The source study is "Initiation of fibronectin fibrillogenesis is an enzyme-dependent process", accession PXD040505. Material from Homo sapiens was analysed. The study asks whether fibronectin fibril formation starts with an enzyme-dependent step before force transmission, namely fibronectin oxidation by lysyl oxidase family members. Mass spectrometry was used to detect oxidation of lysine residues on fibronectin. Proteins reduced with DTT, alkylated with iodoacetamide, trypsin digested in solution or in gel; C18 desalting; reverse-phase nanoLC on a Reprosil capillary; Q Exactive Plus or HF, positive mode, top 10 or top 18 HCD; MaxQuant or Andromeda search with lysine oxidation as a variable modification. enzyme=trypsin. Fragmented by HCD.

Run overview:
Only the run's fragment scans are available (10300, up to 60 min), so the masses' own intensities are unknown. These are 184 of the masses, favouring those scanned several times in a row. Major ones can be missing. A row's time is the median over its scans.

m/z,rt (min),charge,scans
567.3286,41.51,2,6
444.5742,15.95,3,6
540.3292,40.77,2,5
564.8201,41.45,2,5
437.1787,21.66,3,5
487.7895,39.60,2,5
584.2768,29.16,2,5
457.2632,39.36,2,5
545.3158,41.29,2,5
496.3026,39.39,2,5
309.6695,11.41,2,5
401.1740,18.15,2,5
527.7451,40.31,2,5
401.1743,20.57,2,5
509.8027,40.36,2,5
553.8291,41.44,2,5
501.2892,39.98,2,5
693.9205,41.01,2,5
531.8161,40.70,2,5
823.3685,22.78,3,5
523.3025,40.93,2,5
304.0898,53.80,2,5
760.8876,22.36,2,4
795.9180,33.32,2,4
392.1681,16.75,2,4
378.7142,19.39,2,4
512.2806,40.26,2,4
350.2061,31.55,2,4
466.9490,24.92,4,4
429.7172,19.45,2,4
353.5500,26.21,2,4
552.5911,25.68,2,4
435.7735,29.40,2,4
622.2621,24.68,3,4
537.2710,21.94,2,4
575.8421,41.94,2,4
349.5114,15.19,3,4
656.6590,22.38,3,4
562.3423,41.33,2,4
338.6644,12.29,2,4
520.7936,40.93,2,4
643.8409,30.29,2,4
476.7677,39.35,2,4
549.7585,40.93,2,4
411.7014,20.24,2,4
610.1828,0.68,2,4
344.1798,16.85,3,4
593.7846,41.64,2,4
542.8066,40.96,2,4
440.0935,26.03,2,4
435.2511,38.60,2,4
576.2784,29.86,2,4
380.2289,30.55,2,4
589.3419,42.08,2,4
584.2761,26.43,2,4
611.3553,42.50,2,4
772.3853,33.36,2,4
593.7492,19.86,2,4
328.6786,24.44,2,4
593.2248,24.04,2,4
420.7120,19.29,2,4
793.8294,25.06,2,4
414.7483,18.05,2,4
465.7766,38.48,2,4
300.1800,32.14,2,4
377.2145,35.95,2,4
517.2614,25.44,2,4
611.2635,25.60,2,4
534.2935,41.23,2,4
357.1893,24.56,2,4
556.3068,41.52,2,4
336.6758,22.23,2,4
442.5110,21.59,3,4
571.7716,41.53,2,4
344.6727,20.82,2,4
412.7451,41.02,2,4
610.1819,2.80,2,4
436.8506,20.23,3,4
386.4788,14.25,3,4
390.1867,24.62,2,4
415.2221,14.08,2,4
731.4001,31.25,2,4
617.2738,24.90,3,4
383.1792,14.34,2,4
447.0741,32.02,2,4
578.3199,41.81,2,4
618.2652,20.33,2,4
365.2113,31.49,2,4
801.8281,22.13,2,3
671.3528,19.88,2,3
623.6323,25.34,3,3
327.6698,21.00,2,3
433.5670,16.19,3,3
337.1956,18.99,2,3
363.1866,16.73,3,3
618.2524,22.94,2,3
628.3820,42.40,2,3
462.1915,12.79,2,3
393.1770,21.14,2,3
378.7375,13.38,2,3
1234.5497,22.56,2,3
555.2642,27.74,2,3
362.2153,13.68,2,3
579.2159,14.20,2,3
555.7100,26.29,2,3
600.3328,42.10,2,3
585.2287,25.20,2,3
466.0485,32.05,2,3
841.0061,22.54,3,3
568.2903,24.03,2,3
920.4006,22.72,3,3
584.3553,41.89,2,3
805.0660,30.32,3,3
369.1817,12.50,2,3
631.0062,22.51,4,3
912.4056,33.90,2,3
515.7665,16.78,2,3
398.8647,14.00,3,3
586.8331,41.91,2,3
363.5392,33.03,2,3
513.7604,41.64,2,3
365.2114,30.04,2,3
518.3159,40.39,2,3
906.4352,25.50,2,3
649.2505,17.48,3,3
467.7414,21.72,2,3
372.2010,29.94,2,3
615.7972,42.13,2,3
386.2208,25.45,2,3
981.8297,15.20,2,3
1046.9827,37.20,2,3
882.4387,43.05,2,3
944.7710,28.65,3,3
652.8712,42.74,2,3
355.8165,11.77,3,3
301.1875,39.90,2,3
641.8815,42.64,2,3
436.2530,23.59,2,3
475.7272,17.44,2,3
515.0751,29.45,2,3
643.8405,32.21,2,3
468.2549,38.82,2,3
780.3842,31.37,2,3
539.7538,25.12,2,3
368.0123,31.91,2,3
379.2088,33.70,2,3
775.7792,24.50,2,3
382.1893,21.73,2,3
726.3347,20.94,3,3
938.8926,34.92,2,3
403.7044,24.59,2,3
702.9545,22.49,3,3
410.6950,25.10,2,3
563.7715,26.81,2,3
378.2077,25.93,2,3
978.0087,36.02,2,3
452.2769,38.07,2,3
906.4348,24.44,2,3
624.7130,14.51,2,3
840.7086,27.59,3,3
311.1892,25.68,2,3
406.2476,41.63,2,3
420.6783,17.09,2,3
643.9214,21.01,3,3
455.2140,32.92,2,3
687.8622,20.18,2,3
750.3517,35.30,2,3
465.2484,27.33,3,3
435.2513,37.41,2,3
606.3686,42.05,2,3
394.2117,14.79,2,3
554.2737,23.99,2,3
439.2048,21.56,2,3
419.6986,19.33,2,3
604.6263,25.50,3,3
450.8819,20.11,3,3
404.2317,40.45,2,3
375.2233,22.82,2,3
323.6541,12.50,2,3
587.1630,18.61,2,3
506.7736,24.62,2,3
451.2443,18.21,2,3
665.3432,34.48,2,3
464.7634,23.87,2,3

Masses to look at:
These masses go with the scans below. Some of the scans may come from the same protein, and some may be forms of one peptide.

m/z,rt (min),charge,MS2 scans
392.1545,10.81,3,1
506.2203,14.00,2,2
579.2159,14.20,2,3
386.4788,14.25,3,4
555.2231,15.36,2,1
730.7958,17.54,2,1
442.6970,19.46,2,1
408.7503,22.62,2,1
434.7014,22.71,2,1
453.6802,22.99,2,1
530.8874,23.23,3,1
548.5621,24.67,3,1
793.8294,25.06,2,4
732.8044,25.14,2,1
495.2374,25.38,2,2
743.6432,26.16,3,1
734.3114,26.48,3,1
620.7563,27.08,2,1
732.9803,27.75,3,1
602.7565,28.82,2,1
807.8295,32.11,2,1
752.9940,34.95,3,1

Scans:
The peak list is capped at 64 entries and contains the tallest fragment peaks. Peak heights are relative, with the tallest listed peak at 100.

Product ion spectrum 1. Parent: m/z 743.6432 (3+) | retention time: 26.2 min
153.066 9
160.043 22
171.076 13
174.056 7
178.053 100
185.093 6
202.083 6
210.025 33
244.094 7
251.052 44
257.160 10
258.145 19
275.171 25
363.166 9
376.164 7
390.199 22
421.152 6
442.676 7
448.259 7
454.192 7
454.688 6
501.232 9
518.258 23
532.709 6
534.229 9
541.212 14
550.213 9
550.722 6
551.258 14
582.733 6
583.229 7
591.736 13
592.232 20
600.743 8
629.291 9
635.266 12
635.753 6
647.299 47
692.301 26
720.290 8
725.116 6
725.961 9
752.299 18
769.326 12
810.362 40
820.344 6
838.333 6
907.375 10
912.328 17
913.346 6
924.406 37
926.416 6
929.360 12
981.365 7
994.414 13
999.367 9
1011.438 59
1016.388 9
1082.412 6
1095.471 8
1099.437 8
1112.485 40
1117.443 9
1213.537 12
What it could be:
1. QDGHLW(diox)C(cam)STTSNYEQDQK (0.90)
Source protein: Fibronectin (FN1, P02751)
Peak annotations:
| m/z | ion |
|---|---|
| 202.083 | int. SN |
| 244.094 | b2 |
| 257.160 | y2-18 |
| 258.145 | y2-17 |
| 275.171 | y2 |
| 376.164 | b6-18(2+) |
| 390.199 | y3 |
| 454.192 | y7-17(2+) |
| 501.232 | y4-17 |
| 518.258 | y4 |
| 534.229 | b5-17 |
| 550.213 | b9-18(2+) |
| 551.258 | b5 |
| 600.743 | b10-18(2+) |
| 629.291 | y5-18 |
| 647.299 | y5 |
| 752.299 | b6-17 |
| 769.326 | b6 |
| 810.362 | y6 |
| 907.375 | y7-17 |
| 912.328 | b7-17 |
| 924.406 | y7 |
| 929.360 | b7 |
| 994.414 | y8-17 |
| 999.367 | b8-17 |
| 1011.438 | y8 |
| 1016.388 | b8 |
| 1112.485 | y9 |
| 1117.443 | b9 |
| 1213.537 | y10 |

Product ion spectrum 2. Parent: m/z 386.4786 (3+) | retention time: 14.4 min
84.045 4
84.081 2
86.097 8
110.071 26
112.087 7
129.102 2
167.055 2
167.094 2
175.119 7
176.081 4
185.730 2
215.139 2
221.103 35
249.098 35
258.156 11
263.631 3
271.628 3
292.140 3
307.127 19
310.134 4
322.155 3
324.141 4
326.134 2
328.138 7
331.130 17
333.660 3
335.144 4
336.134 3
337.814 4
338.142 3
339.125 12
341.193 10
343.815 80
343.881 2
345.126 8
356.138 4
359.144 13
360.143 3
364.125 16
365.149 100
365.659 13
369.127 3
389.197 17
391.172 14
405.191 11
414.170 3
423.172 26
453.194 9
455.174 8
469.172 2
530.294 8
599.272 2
What it could be:
1. (pyro)-QHDM(ox)GHMM(ox)R (0.85)
2. (pyro)-QHDM(ox)GHM(ox)MR (0.15)
Localization is not certain.
Source protein: Fibronectin (FN1, P02751)
Peak annotations, assuming the first:
| m/z | ion |
|---|---|
| 84.045 | a1 |
| 110.071 | imm H |
| 112.087 | imm R-17 |
| 175.119 | y1 |
| 221.103 | a2 |
| 249.098 | b2 |
| 258.156 | y2-64 |
| 292.140 | y5-64(2+) |
| 322.155 | y2 |
| 324.141 | y5(2+) |
| 336.134 | a3 |
| 364.125 | b3 |
| 365.149 | parent-64(3+) |
| 389.197 | y3-64 |
| 423.172 | y7-64(2+) |
| 453.194 | y3 |
| 455.174 | y7(2+) |

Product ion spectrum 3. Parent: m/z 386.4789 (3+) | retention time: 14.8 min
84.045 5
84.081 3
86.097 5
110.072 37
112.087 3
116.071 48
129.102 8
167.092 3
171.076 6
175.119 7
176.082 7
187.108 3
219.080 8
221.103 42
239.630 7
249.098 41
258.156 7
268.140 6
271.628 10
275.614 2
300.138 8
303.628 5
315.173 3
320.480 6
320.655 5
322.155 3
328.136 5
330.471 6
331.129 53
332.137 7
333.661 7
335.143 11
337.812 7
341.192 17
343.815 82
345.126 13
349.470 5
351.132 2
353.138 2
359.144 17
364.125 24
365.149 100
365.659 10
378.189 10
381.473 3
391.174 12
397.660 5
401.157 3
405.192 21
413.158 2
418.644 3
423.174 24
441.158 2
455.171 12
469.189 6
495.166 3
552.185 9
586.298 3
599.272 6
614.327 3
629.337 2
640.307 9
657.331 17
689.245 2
The same precursor as scan 2 and at about the same time. A modification may sit on another residue here, which would move the fragments between the two sites. The peaks in common include scan 2's b2, b3, y1, y2 and y7(2+).
What it could be:
1. (pyro)-QHDMGHM(ox)M(ox)R (0.99)
Source protein: Fibronectin (FN1, P02751)
Peak annotations:
| m/z | ion |
|---|---|
| 84.045 | a1 |
| 110.072 | imm H |
| 112.087 | imm R-17 |
| 175.119 | y1 |
| 221.103 | a2 |
| 249.098 | b2 |
| 258.156 | y2-64 |
| 271.628 | y4-64(2+) |
| 300.138 | y5-64(2+) |
| 303.628 | y4(2+) |
| 322.155 | y2 |
| 332.137 | y5(2+) |
| 345.126 | b6(2+) |
| 349.470 | y8(3+) |
| 364.125 | b3 |
| 365.149 | parent-64(3+) |
| 365.659 | y6-64(2+) |
| 397.660 | y6(2+) |
| 405.192 | y3-64 |
| 418.644 | b7(2+) |
| 423.174 | y7-64(2+) |
| 441.158 | int. HDMG |
| 455.171 | y7(2+) |
| 469.189 | y3 |
| 495.166 | b4 |
| 552.185 | b5 |
| 599.272 | y5-64 |
| 689.245 | b6 |

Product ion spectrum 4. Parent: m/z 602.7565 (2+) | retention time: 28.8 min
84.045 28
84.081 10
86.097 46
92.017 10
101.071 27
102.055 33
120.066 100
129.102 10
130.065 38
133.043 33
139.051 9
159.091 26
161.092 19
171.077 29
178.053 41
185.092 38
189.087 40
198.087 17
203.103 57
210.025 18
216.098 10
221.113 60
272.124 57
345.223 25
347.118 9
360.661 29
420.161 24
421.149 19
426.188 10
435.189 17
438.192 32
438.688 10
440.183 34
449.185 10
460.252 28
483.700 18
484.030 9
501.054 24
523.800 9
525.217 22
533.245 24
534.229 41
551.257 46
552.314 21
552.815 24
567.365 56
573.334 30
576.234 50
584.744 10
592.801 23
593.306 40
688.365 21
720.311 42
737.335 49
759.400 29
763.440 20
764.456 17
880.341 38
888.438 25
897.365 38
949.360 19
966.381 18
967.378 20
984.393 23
What it could be:
1. QDGHLWC(cam)STT (0.99)
Source protein: Fibronectin (FN1, P02751)
Peak annotations:
| m/z | ion |
|---|---|
| 84.045 | imm Q-17 |
| 86.097 | imm L/I |
| 101.071 | a1 |
| 102.055 | y1-18 |
| 120.066 | y1 |
| 133.043 | imm C(cam) |
| 159.091 | imm W |
| 161.092 | int. ST-28 |
| 171.077 | int. ST-18 |
| 189.087 | int. ST |
| 203.103 | y2-18 |
| 216.098 | a2 |
| 221.113 | y2 |
| 347.118 | int. WC(cam) |
| 360.661 | b6-17(2+) |
| 420.161 | b4-18 |
| 421.149 | b4-17 |
| 440.183 | b7-18(2+) |
| 449.185 | b7(2+) |
| 483.700 | b8-18(2+) |
| 533.245 | b5-18 |
| 534.229 | b5-17 |
| 551.257 | b5 |
| 720.311 | b6-17 |
| 737.335 | b6 |
| 880.341 | b7-17 |
| 897.365 | b7 |
| 966.381 | b8-18 |
| 967.378 | b8-17 |
| 984.393 | b8 |

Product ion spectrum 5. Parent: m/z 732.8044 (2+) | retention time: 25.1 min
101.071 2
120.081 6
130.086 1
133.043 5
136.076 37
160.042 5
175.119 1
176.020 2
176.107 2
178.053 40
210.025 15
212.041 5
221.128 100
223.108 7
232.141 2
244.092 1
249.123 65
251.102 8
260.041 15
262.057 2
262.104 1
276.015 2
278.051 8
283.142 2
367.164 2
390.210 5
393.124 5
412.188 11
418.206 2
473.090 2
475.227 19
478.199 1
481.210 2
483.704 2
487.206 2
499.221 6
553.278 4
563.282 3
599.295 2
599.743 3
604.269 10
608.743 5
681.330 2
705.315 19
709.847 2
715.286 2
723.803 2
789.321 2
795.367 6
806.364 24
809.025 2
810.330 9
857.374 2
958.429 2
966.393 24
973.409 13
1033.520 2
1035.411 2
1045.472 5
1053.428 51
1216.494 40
What it could be:
1. TFYSC(cam)TTEGRQD (0.99)
Source protein: Fibronectin (FN1, P02751)
Peak annotations:
| m/z | ion |
|---|---|
| 101.071 | imm Q |
| 120.081 | imm F |
| 133.043 | imm C(cam) |
| 136.076 | imm Y |
| 221.128 | a2 |
| 223.108 | int. YS-28 |
| 244.092 | y2-18 |
| 249.123 | b2 |
| 251.102 | int. YS |
| 262.104 | y2 |
| 412.188 | b3 |
| 418.206 | y3 |
| 475.227 | y4 |
| 481.210 | b4-18 |
| 483.704 | y8(2+) |
| 499.221 | b4 |
| 599.743 | y10-18(2+) |
| 604.269 | y5 |
| 608.743 | y10(2+) |
| 705.315 | y6 |
| 723.803 | parent-18(2+) |
| 806.364 | y7 |
| 966.393 | y8 |
| 1035.411 | y9-18 |
| 1053.428 | y9 |
| 1216.494 | y10 |

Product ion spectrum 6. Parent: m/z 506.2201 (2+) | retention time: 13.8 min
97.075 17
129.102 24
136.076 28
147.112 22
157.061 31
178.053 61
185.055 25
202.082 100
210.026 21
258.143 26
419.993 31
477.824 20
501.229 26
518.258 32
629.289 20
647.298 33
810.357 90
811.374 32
Compared with scan 1, this peptide measures about 1217.48 Da lighter. The peaks in common include scan 1's y4, y5 and y6.
What it could be:
1. SNYEQDQK (0.99)
Source protein: Fibronectin (FN1, P02751)
Peak annotations:
| m/z | ion |
|---|---|
| 129.102 | y1-18 |
| 136.076 | imm Y |
| 147.112 | y1 |
| 185.055 | b2-17 |
| 202.082 | b2 |
| 258.143 | y2-17 |
| 501.229 | y4-17 |
| 518.258 | y4 |
| 629.289 | y5-18 |
| 647.298 | y5 |
| 810.357 | y6 |

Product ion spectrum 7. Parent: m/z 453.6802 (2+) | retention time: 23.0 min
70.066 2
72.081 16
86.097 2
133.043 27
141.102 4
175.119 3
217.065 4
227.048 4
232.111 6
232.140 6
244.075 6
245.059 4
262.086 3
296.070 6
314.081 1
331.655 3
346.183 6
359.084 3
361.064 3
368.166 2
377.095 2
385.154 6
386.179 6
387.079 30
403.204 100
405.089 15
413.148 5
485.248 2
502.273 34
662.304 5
What it could be:
1. C(pyrocam)TC(cam)VGNGR (0.75)
Source protein: Fibronectin (FN1, P02751), if the peptide is right
Peak annotations:
| m/z | ion |
|---|---|
| 72.081 | imm V |
| 133.043 | imm C(cam) |
| 175.119 | y1 |
| 217.065 | a2 |
| 227.048 | b2-18 |
| 232.140 | y2 |
| 244.075 | int. TC(cam)-18 |
| 245.059 | b2 |
| 262.086 | int. TC(cam) |
| 331.655 | y6(2+) |
| 346.183 | y3 |
| 377.095 | a3 |
| 386.179 | y4-17 |
| 387.079 | b3-18 |
| 403.204 | y4 |
| 405.089 | b3 |
| 485.248 | y5-17 |
| 502.273 | y5 |
| 662.304 | y6 |

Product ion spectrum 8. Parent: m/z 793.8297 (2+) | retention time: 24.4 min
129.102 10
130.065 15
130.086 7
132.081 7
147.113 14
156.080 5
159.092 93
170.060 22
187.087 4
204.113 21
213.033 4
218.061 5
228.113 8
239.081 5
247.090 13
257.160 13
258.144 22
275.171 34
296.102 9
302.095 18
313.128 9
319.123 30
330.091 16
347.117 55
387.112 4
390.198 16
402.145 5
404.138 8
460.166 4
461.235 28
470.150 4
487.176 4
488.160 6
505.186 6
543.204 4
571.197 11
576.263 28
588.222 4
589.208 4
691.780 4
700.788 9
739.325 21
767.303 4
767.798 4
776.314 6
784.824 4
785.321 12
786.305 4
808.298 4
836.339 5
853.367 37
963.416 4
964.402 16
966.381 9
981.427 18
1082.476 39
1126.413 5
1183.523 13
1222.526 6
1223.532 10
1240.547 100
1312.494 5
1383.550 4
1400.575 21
What it could be:
1. WC(cam)GTTQNYDADQK (0.99)
Source protein: Fibronectin (FN1, P02751)
Peak annotations:
| m/z | ion |
|---|---|
| 129.102 | y1-18 |
| 130.086 | y1-17 |
| 147.113 | y1 |
| 159.092 | imm W |
| 218.061 | int. C(cam)G |
| 257.160 | y2-18 |
| 258.144 | y2-17 |
| 275.171 | y2 |
| 302.095 | int. DAD |
| 319.123 | a2 |
| 347.117 | b2 |
| 390.198 | y3 |
| 404.138 | b3 |
| 461.235 | y4 |
| 487.176 | b4-18 |
| 505.186 | b4 |
| 576.263 | y5 |
| 588.222 | b5-18 |
| 691.780 | y12-18(2+) |
| 700.788 | y12(2+) |
| 739.325 | y6 |
| 784.824 | parent-18(2+) |
| 785.321 | parent-17(2+) |
| 836.339 | y7-17 |
| 853.367 | y7 |
| 963.416 | y8-18 |
| 964.402 | y8-17 |
| 981.427 | y8 |
| 1082.476 | y9 |
| 1183.523 | y10 |
| 1222.526 | y11-18 |
| 1240.547 | y11 |
| 1312.494 | b11 |
| 1383.550 | y12-17 |
| 1400.575 | y12 |

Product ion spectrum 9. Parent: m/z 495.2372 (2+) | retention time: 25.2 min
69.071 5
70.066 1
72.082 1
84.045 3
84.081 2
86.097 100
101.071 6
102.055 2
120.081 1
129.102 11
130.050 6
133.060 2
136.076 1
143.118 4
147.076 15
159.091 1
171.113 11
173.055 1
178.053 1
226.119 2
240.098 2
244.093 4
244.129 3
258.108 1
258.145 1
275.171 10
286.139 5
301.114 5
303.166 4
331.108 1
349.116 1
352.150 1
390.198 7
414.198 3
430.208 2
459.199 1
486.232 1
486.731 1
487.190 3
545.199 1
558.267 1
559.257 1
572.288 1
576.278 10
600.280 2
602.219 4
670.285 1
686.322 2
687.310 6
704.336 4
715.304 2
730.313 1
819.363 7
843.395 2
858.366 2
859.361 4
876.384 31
What it could be:
1. IGDQWDKQ (0.99)
Source protein: Fibronectin (FN1, P02751)
Peak annotations:
| m/z | ion |
|---|---|
| 84.045 | imm Q-17 |
| 84.081 | imm K-17 |
| 86.097 | imm L/I |
| 101.071 | imm Q |
| 130.050 | y1-17 |
| 143.118 | a2 |
| 147.076 | y1 |
| 159.091 | imm W |
| 171.113 | b2 |
| 173.055 | int. GD |
| 244.093 | int. DQ |
| 244.129 | int. DK |
| 258.145 | a3 |
| 275.171 | y2 |
| 286.139 | b3 |
| 301.114 | int. GDQ |
| 390.198 | y3 |
| 414.198 | b4 |
| 430.208 | int. WDK |
| 486.232 | parent-18(2+) |
| 487.190 | int. GDQW |
| 545.199 | int. DQWD |
| 558.267 | y4-18 |
| 576.278 | y4 |
| 600.280 | b5 |
| 686.322 | y5-18 |
| 687.310 | y5-17 |
| 704.336 | y5 |
| 715.304 | b6 |
| 819.363 | y6 |
| 843.395 | b7 |
| 858.366 | y7-18 |
| 859.361 | y7-17 |
| 876.384 | y7 |

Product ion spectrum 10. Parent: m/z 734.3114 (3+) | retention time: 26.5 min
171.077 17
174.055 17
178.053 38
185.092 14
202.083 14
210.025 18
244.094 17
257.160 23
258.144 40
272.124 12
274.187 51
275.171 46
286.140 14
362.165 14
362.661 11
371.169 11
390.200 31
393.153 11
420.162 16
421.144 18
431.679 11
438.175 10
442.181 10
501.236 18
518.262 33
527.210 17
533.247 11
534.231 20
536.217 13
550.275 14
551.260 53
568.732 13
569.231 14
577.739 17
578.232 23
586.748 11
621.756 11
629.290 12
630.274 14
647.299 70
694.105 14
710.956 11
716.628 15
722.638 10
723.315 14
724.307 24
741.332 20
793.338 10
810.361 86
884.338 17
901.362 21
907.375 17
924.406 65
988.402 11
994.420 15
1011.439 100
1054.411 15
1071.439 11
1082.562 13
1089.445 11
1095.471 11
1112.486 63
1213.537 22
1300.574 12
Relative to scan 1, the neutral mass is about 28.00 Da lighter. Shared peaks include scan 1's y3, y4, y5, y6, y7, y8, y9 and y10. Shifted by that mass: that scan's b6 to 741.332, b7 to 901.362, b8 to 988.402, b9 to 1089.445.
What it could be:
1. QDGHLW(kyn)C(cam)STTSNYEQDQK (0.90)
Source protein: Fibronectin (FN1, P02751)
Peak annotations:
| m/z | ion |
|---|---|
| 202.083 | int. SN |
| 244.094 | b2 |
| 257.160 | y2-18 |
| 258.144 | y2-17 |
| 275.171 | y2 |
| 362.165 | b6-18(2+) |
| 362.661 | b6-17(2+) |
| 371.169 | b6(2+) |
| 390.200 | y3 |
| 420.162 | b4-18 |
| 421.144 | b4-17 |
| 438.175 | b4 |
| 442.181 | b7-18(2+) |
| 501.236 | y4-17 |
| 518.262 | y4 |
| 533.247 | b5-18 |
| 534.231 | b5-17 |
| 536.217 | b9-18(2+) |
| 551.260 | b5 |
| 586.748 | b10-18(2+) |
| 629.290 | y5-18 |
| 630.274 | y5-17 |
| 647.299 | y5 |
| 723.315 | b6-18 |
| 724.307 | b6-17 |
| 741.332 | b6 |
| 793.338 | y6-17 |
| 810.361 | y6 |
| 884.338 | b7-17 |
| 901.362 | b7 |
| 907.375 | y7-17 |
| 924.406 | y7 |
| 988.402 | b8 |
| 994.420 | y8-17 |
| 1011.439 | y8 |
| 1071.439 | b9-18 |
| 1089.445 | b9 |
| 1095.471 | y9-17 |
| 1112.486 | y9 |
| 1213.537 | y10 |
| 1300.574 | y11 |

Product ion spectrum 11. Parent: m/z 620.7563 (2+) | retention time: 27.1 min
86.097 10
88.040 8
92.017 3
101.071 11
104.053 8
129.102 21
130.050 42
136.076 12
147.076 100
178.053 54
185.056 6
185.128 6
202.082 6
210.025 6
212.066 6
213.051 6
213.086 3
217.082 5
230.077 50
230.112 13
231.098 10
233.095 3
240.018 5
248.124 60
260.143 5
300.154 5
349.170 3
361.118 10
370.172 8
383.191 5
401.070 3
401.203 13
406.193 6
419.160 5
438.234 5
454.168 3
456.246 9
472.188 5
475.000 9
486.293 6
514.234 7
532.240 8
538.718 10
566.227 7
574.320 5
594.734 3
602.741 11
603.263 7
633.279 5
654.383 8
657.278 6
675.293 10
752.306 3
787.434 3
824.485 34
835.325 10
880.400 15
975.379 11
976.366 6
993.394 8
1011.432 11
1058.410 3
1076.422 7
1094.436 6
What it could be:
1. DNMKWC(cam)GTTQ (0.99)
Source protein: Fibronectin (FN1, P02751)
Peak annotations:
| m/z | ion |
|---|---|
| 88.040 | a1 |
| 101.071 | imm Q |
| 104.053 | imm M |
| 130.050 | y1-17 |
| 147.076 | y1 |
| 202.082 | a2 |
| 212.066 | b2-18 |
| 213.051 | b2-17 |
| 230.077 | b2 |
| 230.112 | y2-18 |
| 231.098 | y2-17 |
| 248.124 | y2 |
| 260.143 | int. MK |
| 349.170 | y3 |
| 361.118 | b3 |
| 406.193 | y4 |
| 472.188 | b4-17 |
| 538.718 | b9-18(2+) |
| 566.227 | y5 |
| 657.278 | b5-18 |
| 675.293 | b5 |
| 752.306 | y6 |
| 835.325 | b6 |
| 880.400 | y7 |
| 975.379 | b8-18 |
| 976.366 | b8-17 |
| 993.394 | b8 |
| 1011.432 | y8 |
| 1076.422 | b9-18 |
| 1094.436 | b9 |

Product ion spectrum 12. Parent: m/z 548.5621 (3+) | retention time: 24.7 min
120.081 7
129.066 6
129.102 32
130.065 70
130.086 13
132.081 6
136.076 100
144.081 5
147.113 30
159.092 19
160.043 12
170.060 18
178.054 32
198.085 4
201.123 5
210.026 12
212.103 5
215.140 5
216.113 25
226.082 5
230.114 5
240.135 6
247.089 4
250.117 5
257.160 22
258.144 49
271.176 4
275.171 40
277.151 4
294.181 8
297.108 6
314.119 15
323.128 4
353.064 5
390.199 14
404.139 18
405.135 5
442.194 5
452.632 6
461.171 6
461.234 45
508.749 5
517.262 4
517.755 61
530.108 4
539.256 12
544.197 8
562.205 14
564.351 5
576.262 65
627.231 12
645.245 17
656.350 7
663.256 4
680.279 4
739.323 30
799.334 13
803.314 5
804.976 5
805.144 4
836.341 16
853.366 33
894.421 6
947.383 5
Relative to scan 8, this peptide measures about 57.02 Da heavier. Shared peaks include scan 8's y1, y2, y3, y4, y5, y6 and y7. Shifted by that mass: scan 8's b2 to 404.139, b4 to 562.205.
What it could be:
1. (cam)-WC(cam)GTTQNYDADQK (0.75)
Source protein: Fibronectin (FN1, P02751), if the peptide is right
Peak annotations:
| m/z | ion |
|---|---|
| 129.102 | y1-18 |
| 130.086 | y1-17 |
| 136.076 | imm Y |
| 147.113 | y1 |
| 159.092 | imm W |
| 212.103 | int. TQ-18 |
| 216.113 | a1 |
| 230.114 | int. TQ |
| 257.160 | y2-18 |
| 258.144 | y2-17 |
| 275.171 | y2 |
| 390.199 | y3 |
| 404.139 | b2 |
| 461.234 | y4 |
| 544.197 | b4-18 |
| 562.205 | b4 |
| 576.262 | y5 |
| 645.245 | b5-18 |
| 663.256 | b5 |
| 739.323 | y6 |
| 836.341 | y7-17 |
| 853.366 | y7 |

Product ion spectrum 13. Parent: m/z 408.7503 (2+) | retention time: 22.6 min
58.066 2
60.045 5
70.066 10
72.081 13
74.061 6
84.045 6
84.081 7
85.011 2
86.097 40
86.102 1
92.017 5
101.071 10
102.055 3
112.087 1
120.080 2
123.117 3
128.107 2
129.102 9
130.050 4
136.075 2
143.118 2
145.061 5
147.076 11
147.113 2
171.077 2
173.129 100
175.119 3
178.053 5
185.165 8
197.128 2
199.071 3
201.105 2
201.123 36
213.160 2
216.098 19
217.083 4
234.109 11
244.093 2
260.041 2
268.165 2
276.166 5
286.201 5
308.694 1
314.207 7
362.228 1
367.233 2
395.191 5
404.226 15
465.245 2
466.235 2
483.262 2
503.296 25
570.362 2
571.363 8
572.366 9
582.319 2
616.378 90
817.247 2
What it could be:
1. TVLVQTR (0.95)
Source protein: Fibronectin (FN1, P02751)
Peak annotations:
| m/z | ion |
|---|---|
| 72.081 | imm V |
| 74.061 | a1 |
| 84.045 | imm Q-17 |
| 86.097 | imm L/I |
| 101.071 | imm Q |
| 112.087 | imm R-17 |
| 173.129 | a2 |
| 175.119 | y1 |
| 185.165 | int. VL-28 |
| 201.123 | b2 |
| 213.160 | int. VL |
| 276.166 | y2 |
| 308.694 | y5(2+) |
| 314.207 | b3 |
| 404.226 | y3 |
| 503.296 | y4 |
| 616.378 | y5 |

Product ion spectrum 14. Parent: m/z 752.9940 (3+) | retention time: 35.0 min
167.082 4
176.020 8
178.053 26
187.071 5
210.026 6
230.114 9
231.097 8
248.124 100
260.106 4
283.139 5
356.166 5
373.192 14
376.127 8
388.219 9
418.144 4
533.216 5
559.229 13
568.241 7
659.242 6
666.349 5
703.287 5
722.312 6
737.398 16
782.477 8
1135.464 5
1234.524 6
What it could be:
1. QMLC(cam)TC(cam)LGNGVSC(cam)QETAVTQ (0.90)
Source protein: Fibronectin (FN1, P02751)
Peak annotations:
| m/z | ion |
|---|---|
| 230.114 | y2-18 |
| 231.097 | y2-17 |
| 248.124 | y2 |
| 260.106 | b2 |
| 356.166 | b3-17 |
| 373.192 | b3 |
| 376.127 | int. SC(cam)Q |
| 533.216 | b4 |
| 1135.464 | b10 |
| 1234.524 | b11 |

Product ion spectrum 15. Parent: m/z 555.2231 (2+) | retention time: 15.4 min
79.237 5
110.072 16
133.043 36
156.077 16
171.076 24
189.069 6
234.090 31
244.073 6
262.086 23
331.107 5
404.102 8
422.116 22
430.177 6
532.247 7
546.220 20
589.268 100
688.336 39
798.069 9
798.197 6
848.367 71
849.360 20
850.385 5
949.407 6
What it could be:
1. C(cam)TC(cam)VGNGRGE (0.99)
Source protein: Fibronectin (FN1, P02751)
Peak annotations:
| m/z | ion |
|---|---|
| 133.043 | a1 |
| 234.090 | a2 |
| 244.073 | b2-18 |
| 262.086 | b2 |
| 404.102 | b3-18 |
| 422.116 | b3 |
| 532.247 | y5 |
| 546.220 | parent-18(2+) |
| 589.268 | y6 |
| 688.336 | y7 |
| 848.367 | y8 |
| 949.407 | y9 |

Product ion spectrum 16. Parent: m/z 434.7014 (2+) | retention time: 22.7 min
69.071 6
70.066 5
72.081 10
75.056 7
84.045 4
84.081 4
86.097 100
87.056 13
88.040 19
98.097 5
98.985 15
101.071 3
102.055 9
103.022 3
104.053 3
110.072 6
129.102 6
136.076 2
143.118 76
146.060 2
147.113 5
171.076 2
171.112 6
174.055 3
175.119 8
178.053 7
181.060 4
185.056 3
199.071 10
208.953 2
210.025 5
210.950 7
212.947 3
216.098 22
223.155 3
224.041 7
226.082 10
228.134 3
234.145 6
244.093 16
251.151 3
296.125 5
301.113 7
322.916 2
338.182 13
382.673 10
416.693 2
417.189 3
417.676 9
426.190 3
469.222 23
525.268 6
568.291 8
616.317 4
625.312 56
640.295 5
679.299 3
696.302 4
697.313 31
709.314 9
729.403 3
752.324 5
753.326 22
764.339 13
What it could be:
1. NEGVMYR (0.95)
Source protein: Fibronectin (FN1, P02751)
Peak annotations:
| m/z | ion |
|---|---|
| 72.081 | imm V |
| 84.045 | imm E-18 |
| 87.056 | a1 |
| 102.055 | imm E |
| 104.053 | imm M |
| 136.076 | imm Y |
| 175.119 | y1 |
| 216.098 | a2 |
| 226.082 | b2-18 |
| 244.093 | b2 |
| 301.113 | b3 |
| 338.182 | y2 |
| 426.190 | parent-17(2+) |
| 469.222 | y3 |
| 568.291 | y4 |
| 625.312 | y5 |

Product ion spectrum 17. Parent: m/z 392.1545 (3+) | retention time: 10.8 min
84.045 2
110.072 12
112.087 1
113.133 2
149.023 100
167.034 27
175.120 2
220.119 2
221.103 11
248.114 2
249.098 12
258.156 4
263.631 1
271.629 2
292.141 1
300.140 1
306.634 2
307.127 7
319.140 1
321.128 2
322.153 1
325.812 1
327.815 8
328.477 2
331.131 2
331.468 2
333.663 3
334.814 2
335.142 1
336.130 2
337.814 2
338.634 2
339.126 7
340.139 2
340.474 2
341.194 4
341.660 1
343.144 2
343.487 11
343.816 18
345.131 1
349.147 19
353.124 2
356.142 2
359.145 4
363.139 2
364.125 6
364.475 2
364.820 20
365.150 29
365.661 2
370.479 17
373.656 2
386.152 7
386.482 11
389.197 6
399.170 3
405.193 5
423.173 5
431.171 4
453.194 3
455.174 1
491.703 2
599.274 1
Relative to scan 3, the neutral mass is about 17.03 Da heavier. Recurring here: that scan's y1, y2 and y7(2+).
What it could be:
1. QHDM(ox)GHMM(ox)R (0.70)
2. QHDM(ox)GHM(ox)MR (0.15)
Localization is not certain.
Source protein: Fibronectin (FN1, P02751)
Peak annotations, assuming the first:
| m/z | ion |
|---|---|
| 84.045 | imm Q-17 |
| 110.072 | imm H |
| 112.087 | imm R-17 |
| 175.120 | y1 |
| 248.114 | b2-18 |
| 249.098 | b2-17 |
| 258.156 | y2-64 |
| 322.153 | y2 |
| 353.124 | b6-17(2+) |
| 363.139 | b3-18 |
| 364.125 | b3-17 |
| 386.152 | parent-18(3+) |
| 386.482 | parent-17(3+) |
| 389.197 | y3-64 |
| 423.173 | y7-64(2+) |
| 453.194 | y3 |
| 455.174 | y7(2+) |

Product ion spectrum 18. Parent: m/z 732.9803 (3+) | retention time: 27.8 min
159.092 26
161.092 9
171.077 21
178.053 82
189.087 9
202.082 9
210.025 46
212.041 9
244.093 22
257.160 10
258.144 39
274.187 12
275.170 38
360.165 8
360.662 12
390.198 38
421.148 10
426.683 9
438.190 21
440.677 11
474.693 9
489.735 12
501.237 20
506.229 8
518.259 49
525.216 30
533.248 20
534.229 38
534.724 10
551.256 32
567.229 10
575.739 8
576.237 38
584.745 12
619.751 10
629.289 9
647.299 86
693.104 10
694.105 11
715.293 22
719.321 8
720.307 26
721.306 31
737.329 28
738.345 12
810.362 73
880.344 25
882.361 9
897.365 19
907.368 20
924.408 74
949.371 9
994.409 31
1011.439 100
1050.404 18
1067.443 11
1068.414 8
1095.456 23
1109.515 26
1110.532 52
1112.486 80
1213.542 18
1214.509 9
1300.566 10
Against scan 10, this peptide measures about 3.99 Da lighter. The peaks in common include that scan's y4, y5, y6, y7, y8, y9, y10 and y11. Shifted by that mass: scan 10's b6 to 737.329, b7 to 897.365.
What it could be:
1. QDGHLWC(cam)STTSNYEQDQK (0.99)
Source protein: Fibronectin (FN1, P02751)
Peak annotations:
| m/z | ion |
|---|---|
| 159.092 | imm W |
| 161.092 | int. ST-28 |
| 171.077 | int. ST-18 |
| 189.087 | int. ST |
| 202.082 | int. SN |
| 244.093 | b2 |
| 257.160 | y2-18 |
| 258.144 | y2-17 |
| 275.170 | y2 |
| 360.165 | b6-18(2+) |
| 360.662 | b6-17(2+) |
| 390.198 | y3 |
| 421.148 | b4-17 |
| 440.677 | b7-17(2+) |
| 501.237 | y4-17 |
| 506.229 | y8(2+) |
| 518.259 | y4 |
| 533.248 | b5-18 |
| 534.229 | b5-17 |
| 551.256 | b5 |
| 584.745 | b10-18(2+) |
| 629.289 | y5-18 |
| 647.299 | y5 |
| 719.321 | b6-18 |
| 720.307 | b6-17 |
| 737.329 | b6 |
| 810.362 | y6 |
| 880.344 | b7-17 |
| 897.365 | b7 |
| 924.408 | y7 |
| 994.409 | y8-17 |
| 1011.439 | y8 |
| 1067.443 | b9-18 |
| 1068.414 | b9-17 |
| 1095.456 | y9-17 |
| 1112.486 | y9 |
| 1213.542 | y10 |
| 1300.566 | y11 |

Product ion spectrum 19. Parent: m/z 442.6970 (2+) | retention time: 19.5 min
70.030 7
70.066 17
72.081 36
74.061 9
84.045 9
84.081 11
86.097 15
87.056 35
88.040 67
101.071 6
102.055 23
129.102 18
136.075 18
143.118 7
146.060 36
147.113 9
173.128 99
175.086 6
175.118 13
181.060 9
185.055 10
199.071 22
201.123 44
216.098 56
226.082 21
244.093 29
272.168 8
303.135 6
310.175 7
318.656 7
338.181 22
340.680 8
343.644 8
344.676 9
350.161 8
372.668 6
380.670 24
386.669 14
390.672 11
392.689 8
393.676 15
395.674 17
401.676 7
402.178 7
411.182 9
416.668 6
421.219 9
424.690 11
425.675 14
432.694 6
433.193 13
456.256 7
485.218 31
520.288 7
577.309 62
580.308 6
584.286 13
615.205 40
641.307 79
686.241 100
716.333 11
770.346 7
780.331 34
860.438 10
Compared with scan 16, this peptide measures about 15.99 Da heavier. The peaks in common include that scan's b2, y1 and y2. Shifted by that mass: scan 16's y3 to 485.218, y4 to 584.286, y5 to 641.307.
What it could be:
1. NEGVM(ox)YR (0.99)
Source protein: Fibronectin (FN1, P02751)
Peak annotations:
| m/z | ion |
|---|---|
| 72.081 | imm V |
| 84.045 | imm E-18 |
| 87.056 | a1 |
| 102.055 | imm E |
| 136.075 | imm Y |
| 175.118 | y1 |
| 216.098 | a2 |
| 226.082 | b2-18 |
| 244.093 | b2 |
| 338.181 | y2 |
| 421.219 | y3-64 |
| 485.218 | y3 |
| 520.288 | y4-64 |
| 577.309 | y5-64 |
| 584.286 | y4 |
| 641.307 | y5 |
| 770.346 | y6 |

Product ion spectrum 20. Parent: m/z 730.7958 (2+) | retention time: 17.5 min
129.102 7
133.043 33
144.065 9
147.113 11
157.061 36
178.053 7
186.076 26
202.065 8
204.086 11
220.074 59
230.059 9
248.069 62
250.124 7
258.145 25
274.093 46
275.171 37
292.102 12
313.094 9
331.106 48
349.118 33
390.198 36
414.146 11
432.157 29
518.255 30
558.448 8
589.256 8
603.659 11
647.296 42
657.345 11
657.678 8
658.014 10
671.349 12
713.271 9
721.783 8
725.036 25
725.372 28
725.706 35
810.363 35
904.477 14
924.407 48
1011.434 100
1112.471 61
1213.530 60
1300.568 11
Against scan 6, this peptide measures about 449.15 Da heavier. Shared peaks include scan 6's y1, y4, y5 and y6.
What it could be:
1. C(cam)STTSNYEQDQK (0.99)
Source protein: Fibronectin (FN1, P02751)
Peak annotations:
| m/z | ion |
|---|---|
| 129.102 | y1-18 |
| 133.043 | a1 |
| 147.113 | y1 |
| 220.074 | a2 |
| 230.059 | b2-18 |
| 248.069 | b2 |
| 258.145 | y2-17 |
| 275.171 | y2 |
| 331.106 | b3-18 |
| 349.118 | b3 |
| 390.198 | y3 |
| 432.157 | b4-18 |
| 518.255 | y4 |
| 647.296 | y5 |
| 810.363 | y6 |
| 924.407 | y7 |
| 1011.434 | y8 |
| 1112.471 | y9 |
| 1213.530 | y10 |
| 1300.568 | y11 |

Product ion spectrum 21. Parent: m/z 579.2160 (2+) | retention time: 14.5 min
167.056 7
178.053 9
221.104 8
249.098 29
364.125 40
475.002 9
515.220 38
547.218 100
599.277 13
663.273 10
What it could be:
1. (pyro)-QHDMGHM(ox)M(ox)R (0.55)
2. (pyro)-QHDM(ox)GHM(ox)MR (0.15)
3. (pyro)-QHDM(ox)GHMM(ox)R (0.15)
Localization is not certain.
Source protein: Fibronectin (FN1, P02751)
Peak annotations, assuming the first:
| m/z | ion |
|---|---|
| 221.104 | a2 |
| 249.098 | b2 |
| 364.125 | b3 |
| 547.218 | parent-64(2+) |
| 663.273 | y5 |

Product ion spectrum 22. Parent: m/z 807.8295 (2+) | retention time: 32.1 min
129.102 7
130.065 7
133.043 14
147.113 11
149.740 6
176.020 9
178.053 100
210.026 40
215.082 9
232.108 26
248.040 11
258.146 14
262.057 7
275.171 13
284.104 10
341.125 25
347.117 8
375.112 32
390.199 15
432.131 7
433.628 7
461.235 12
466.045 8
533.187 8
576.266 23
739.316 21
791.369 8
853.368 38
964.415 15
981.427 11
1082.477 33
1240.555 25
Compared with scan 8, this peptide measures about 28.00 Da heavier. The peaks in common include that scan's y3, y4, y5, y6, y7, y8, y9 and y11. Shifted by that mass: that scan's b2 to 375.112, b3 to 432.131, b4 to 533.187.
What it could be:
1. (fo)-WC(cam)GTTQNYDADQK (0.90)
Source protein: Fibronectin (FN1, P02751)
Peak annotations:
| m/z | ion |
|---|---|
| 129.102 | y1-18 |
| 133.043 | imm C(cam) |
| 147.113 | y1 |
| 215.082 | b1 |
| 258.146 | y2-17 |
| 275.171 | y2 |
| 347.117 | a2 |
| 375.112 | b2 |
| 390.199 | y3 |
| 432.131 | b3 |
| 461.235 | y4 |
| 533.187 | b4 |
| 576.266 | y5 |
| 739.316 | y6 |
| 853.368 | y7 |
| 981.427 | y8 |
| 1082.477 | y9 |
| 1240.555 | y11 |

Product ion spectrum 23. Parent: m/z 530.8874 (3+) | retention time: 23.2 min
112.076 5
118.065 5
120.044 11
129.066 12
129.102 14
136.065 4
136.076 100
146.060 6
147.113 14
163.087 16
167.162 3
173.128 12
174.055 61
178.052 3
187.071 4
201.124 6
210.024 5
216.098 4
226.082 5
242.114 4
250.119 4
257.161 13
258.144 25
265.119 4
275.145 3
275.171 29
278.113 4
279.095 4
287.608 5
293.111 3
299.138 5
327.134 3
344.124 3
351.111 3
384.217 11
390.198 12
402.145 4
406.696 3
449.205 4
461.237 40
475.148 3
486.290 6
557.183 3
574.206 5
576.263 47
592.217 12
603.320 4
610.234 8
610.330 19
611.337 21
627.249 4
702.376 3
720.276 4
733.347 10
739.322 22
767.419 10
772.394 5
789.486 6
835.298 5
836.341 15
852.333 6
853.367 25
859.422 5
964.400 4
Compared with scan 8, the neutral mass is about 4.00 Da heavier. The peaks in common include that scan's y1, y2, y3, y4, y5, y6 and y7. Moved by the same mass: scan 8's b2 to 351.111.
What it could be:
1. W(kyn)C(cam)GTTQNYDADQK (0.90)
Source protein: Fibronectin (FN1, P02751)
Peak annotations:
| m/z | ion |
|---|---|
| 129.102 | y1-18 |
| 136.076 | imm Y |
| 147.113 | y1 |
| 163.087 | a1 |
| 187.071 | int. DA |
| 250.119 | int. NY-28 |
| 257.161 | y2-18 |
| 258.144 | y2-17 |
| 275.171 | y2 |
| 278.113 | int. NY |
| 279.095 | int. YD |
| 351.111 | b2 |
| 390.198 | y3 |
| 461.237 | y4 |
| 576.263 | y5 |
| 592.217 | b5-18 |
| 610.234 | b5 |
| 720.276 | b6-18 |
| 739.322 | y6 |
| 835.298 | b7-17 |
| 836.341 | y7-17 |
| 852.333 | b7 |
| 853.367 | y7 |
| 964.400 | y8-17 |

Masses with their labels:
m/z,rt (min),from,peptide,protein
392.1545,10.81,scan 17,QHDM(ox)GHMM(ox)R (site uncertain),FN1
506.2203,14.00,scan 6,SNYEQDQK,FN1
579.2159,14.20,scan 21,(pyro)-QHDMGHM(ox)M(ox)R (site uncertain),FN1
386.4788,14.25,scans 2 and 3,(pyro)-QHDMGHM(ox)M(ox)R,FN1
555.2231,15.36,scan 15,C(cam)TC(cam)VGNGRGE,FN1
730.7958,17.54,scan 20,C(cam)STTSNYEQDQK,FN1
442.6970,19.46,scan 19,NEGVM(ox)YR,FN1
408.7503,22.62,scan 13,TVLVQTR,FN1
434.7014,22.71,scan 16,NEGVMYR,FN1
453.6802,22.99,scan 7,C(pyrocam)TC(cam)VGNGR (uncertain),"FN1, if the peptide is right"
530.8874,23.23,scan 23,W(kyn)C(cam)GTTQNYDADQK,FN1
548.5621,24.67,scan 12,(cam)-WC(cam)GTTQNYDADQK (uncertain),"FN1, if the peptide is right"
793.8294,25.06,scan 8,WC(cam)GTTQNYDADQK,FN1
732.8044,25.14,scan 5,TFYSC(cam)TTEGRQD,FN1
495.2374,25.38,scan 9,IGDQWDKQ,FN1
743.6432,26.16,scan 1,QDGHLW(diox)C(cam)STTSNYEQDQK,FN1
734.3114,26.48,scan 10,QDGHLW(kyn)C(cam)STTSNYEQDQK,FN1
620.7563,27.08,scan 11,DNMKWC(cam)GTTQ,FN1
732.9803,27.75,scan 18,QDGHLWC(cam)STTSNYEQDQK,FN1
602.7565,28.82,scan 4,QDGHLWC(cam)STT,FN1
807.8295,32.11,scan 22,(fo)-WC(cam)GTTQNYDADQK,FN1
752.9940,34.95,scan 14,QMLC(cam)TC(cam)LGNGVSC(cam)QETAVTQ,FN1

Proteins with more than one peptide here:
- Scans 1, 2, 3, 4, 5, 6, 8, 9, 10, 11, 13, 14, 15, 16, 17, 18, 19, 20, 21, 22 and 23: 13 peptides of Fibronectin (FN1, P02751). These scans cover residues 330-349, 370-397, 405-411, 441-457 and 473-505 of its 2477 residues. Scans 7 and 12 may belong here too.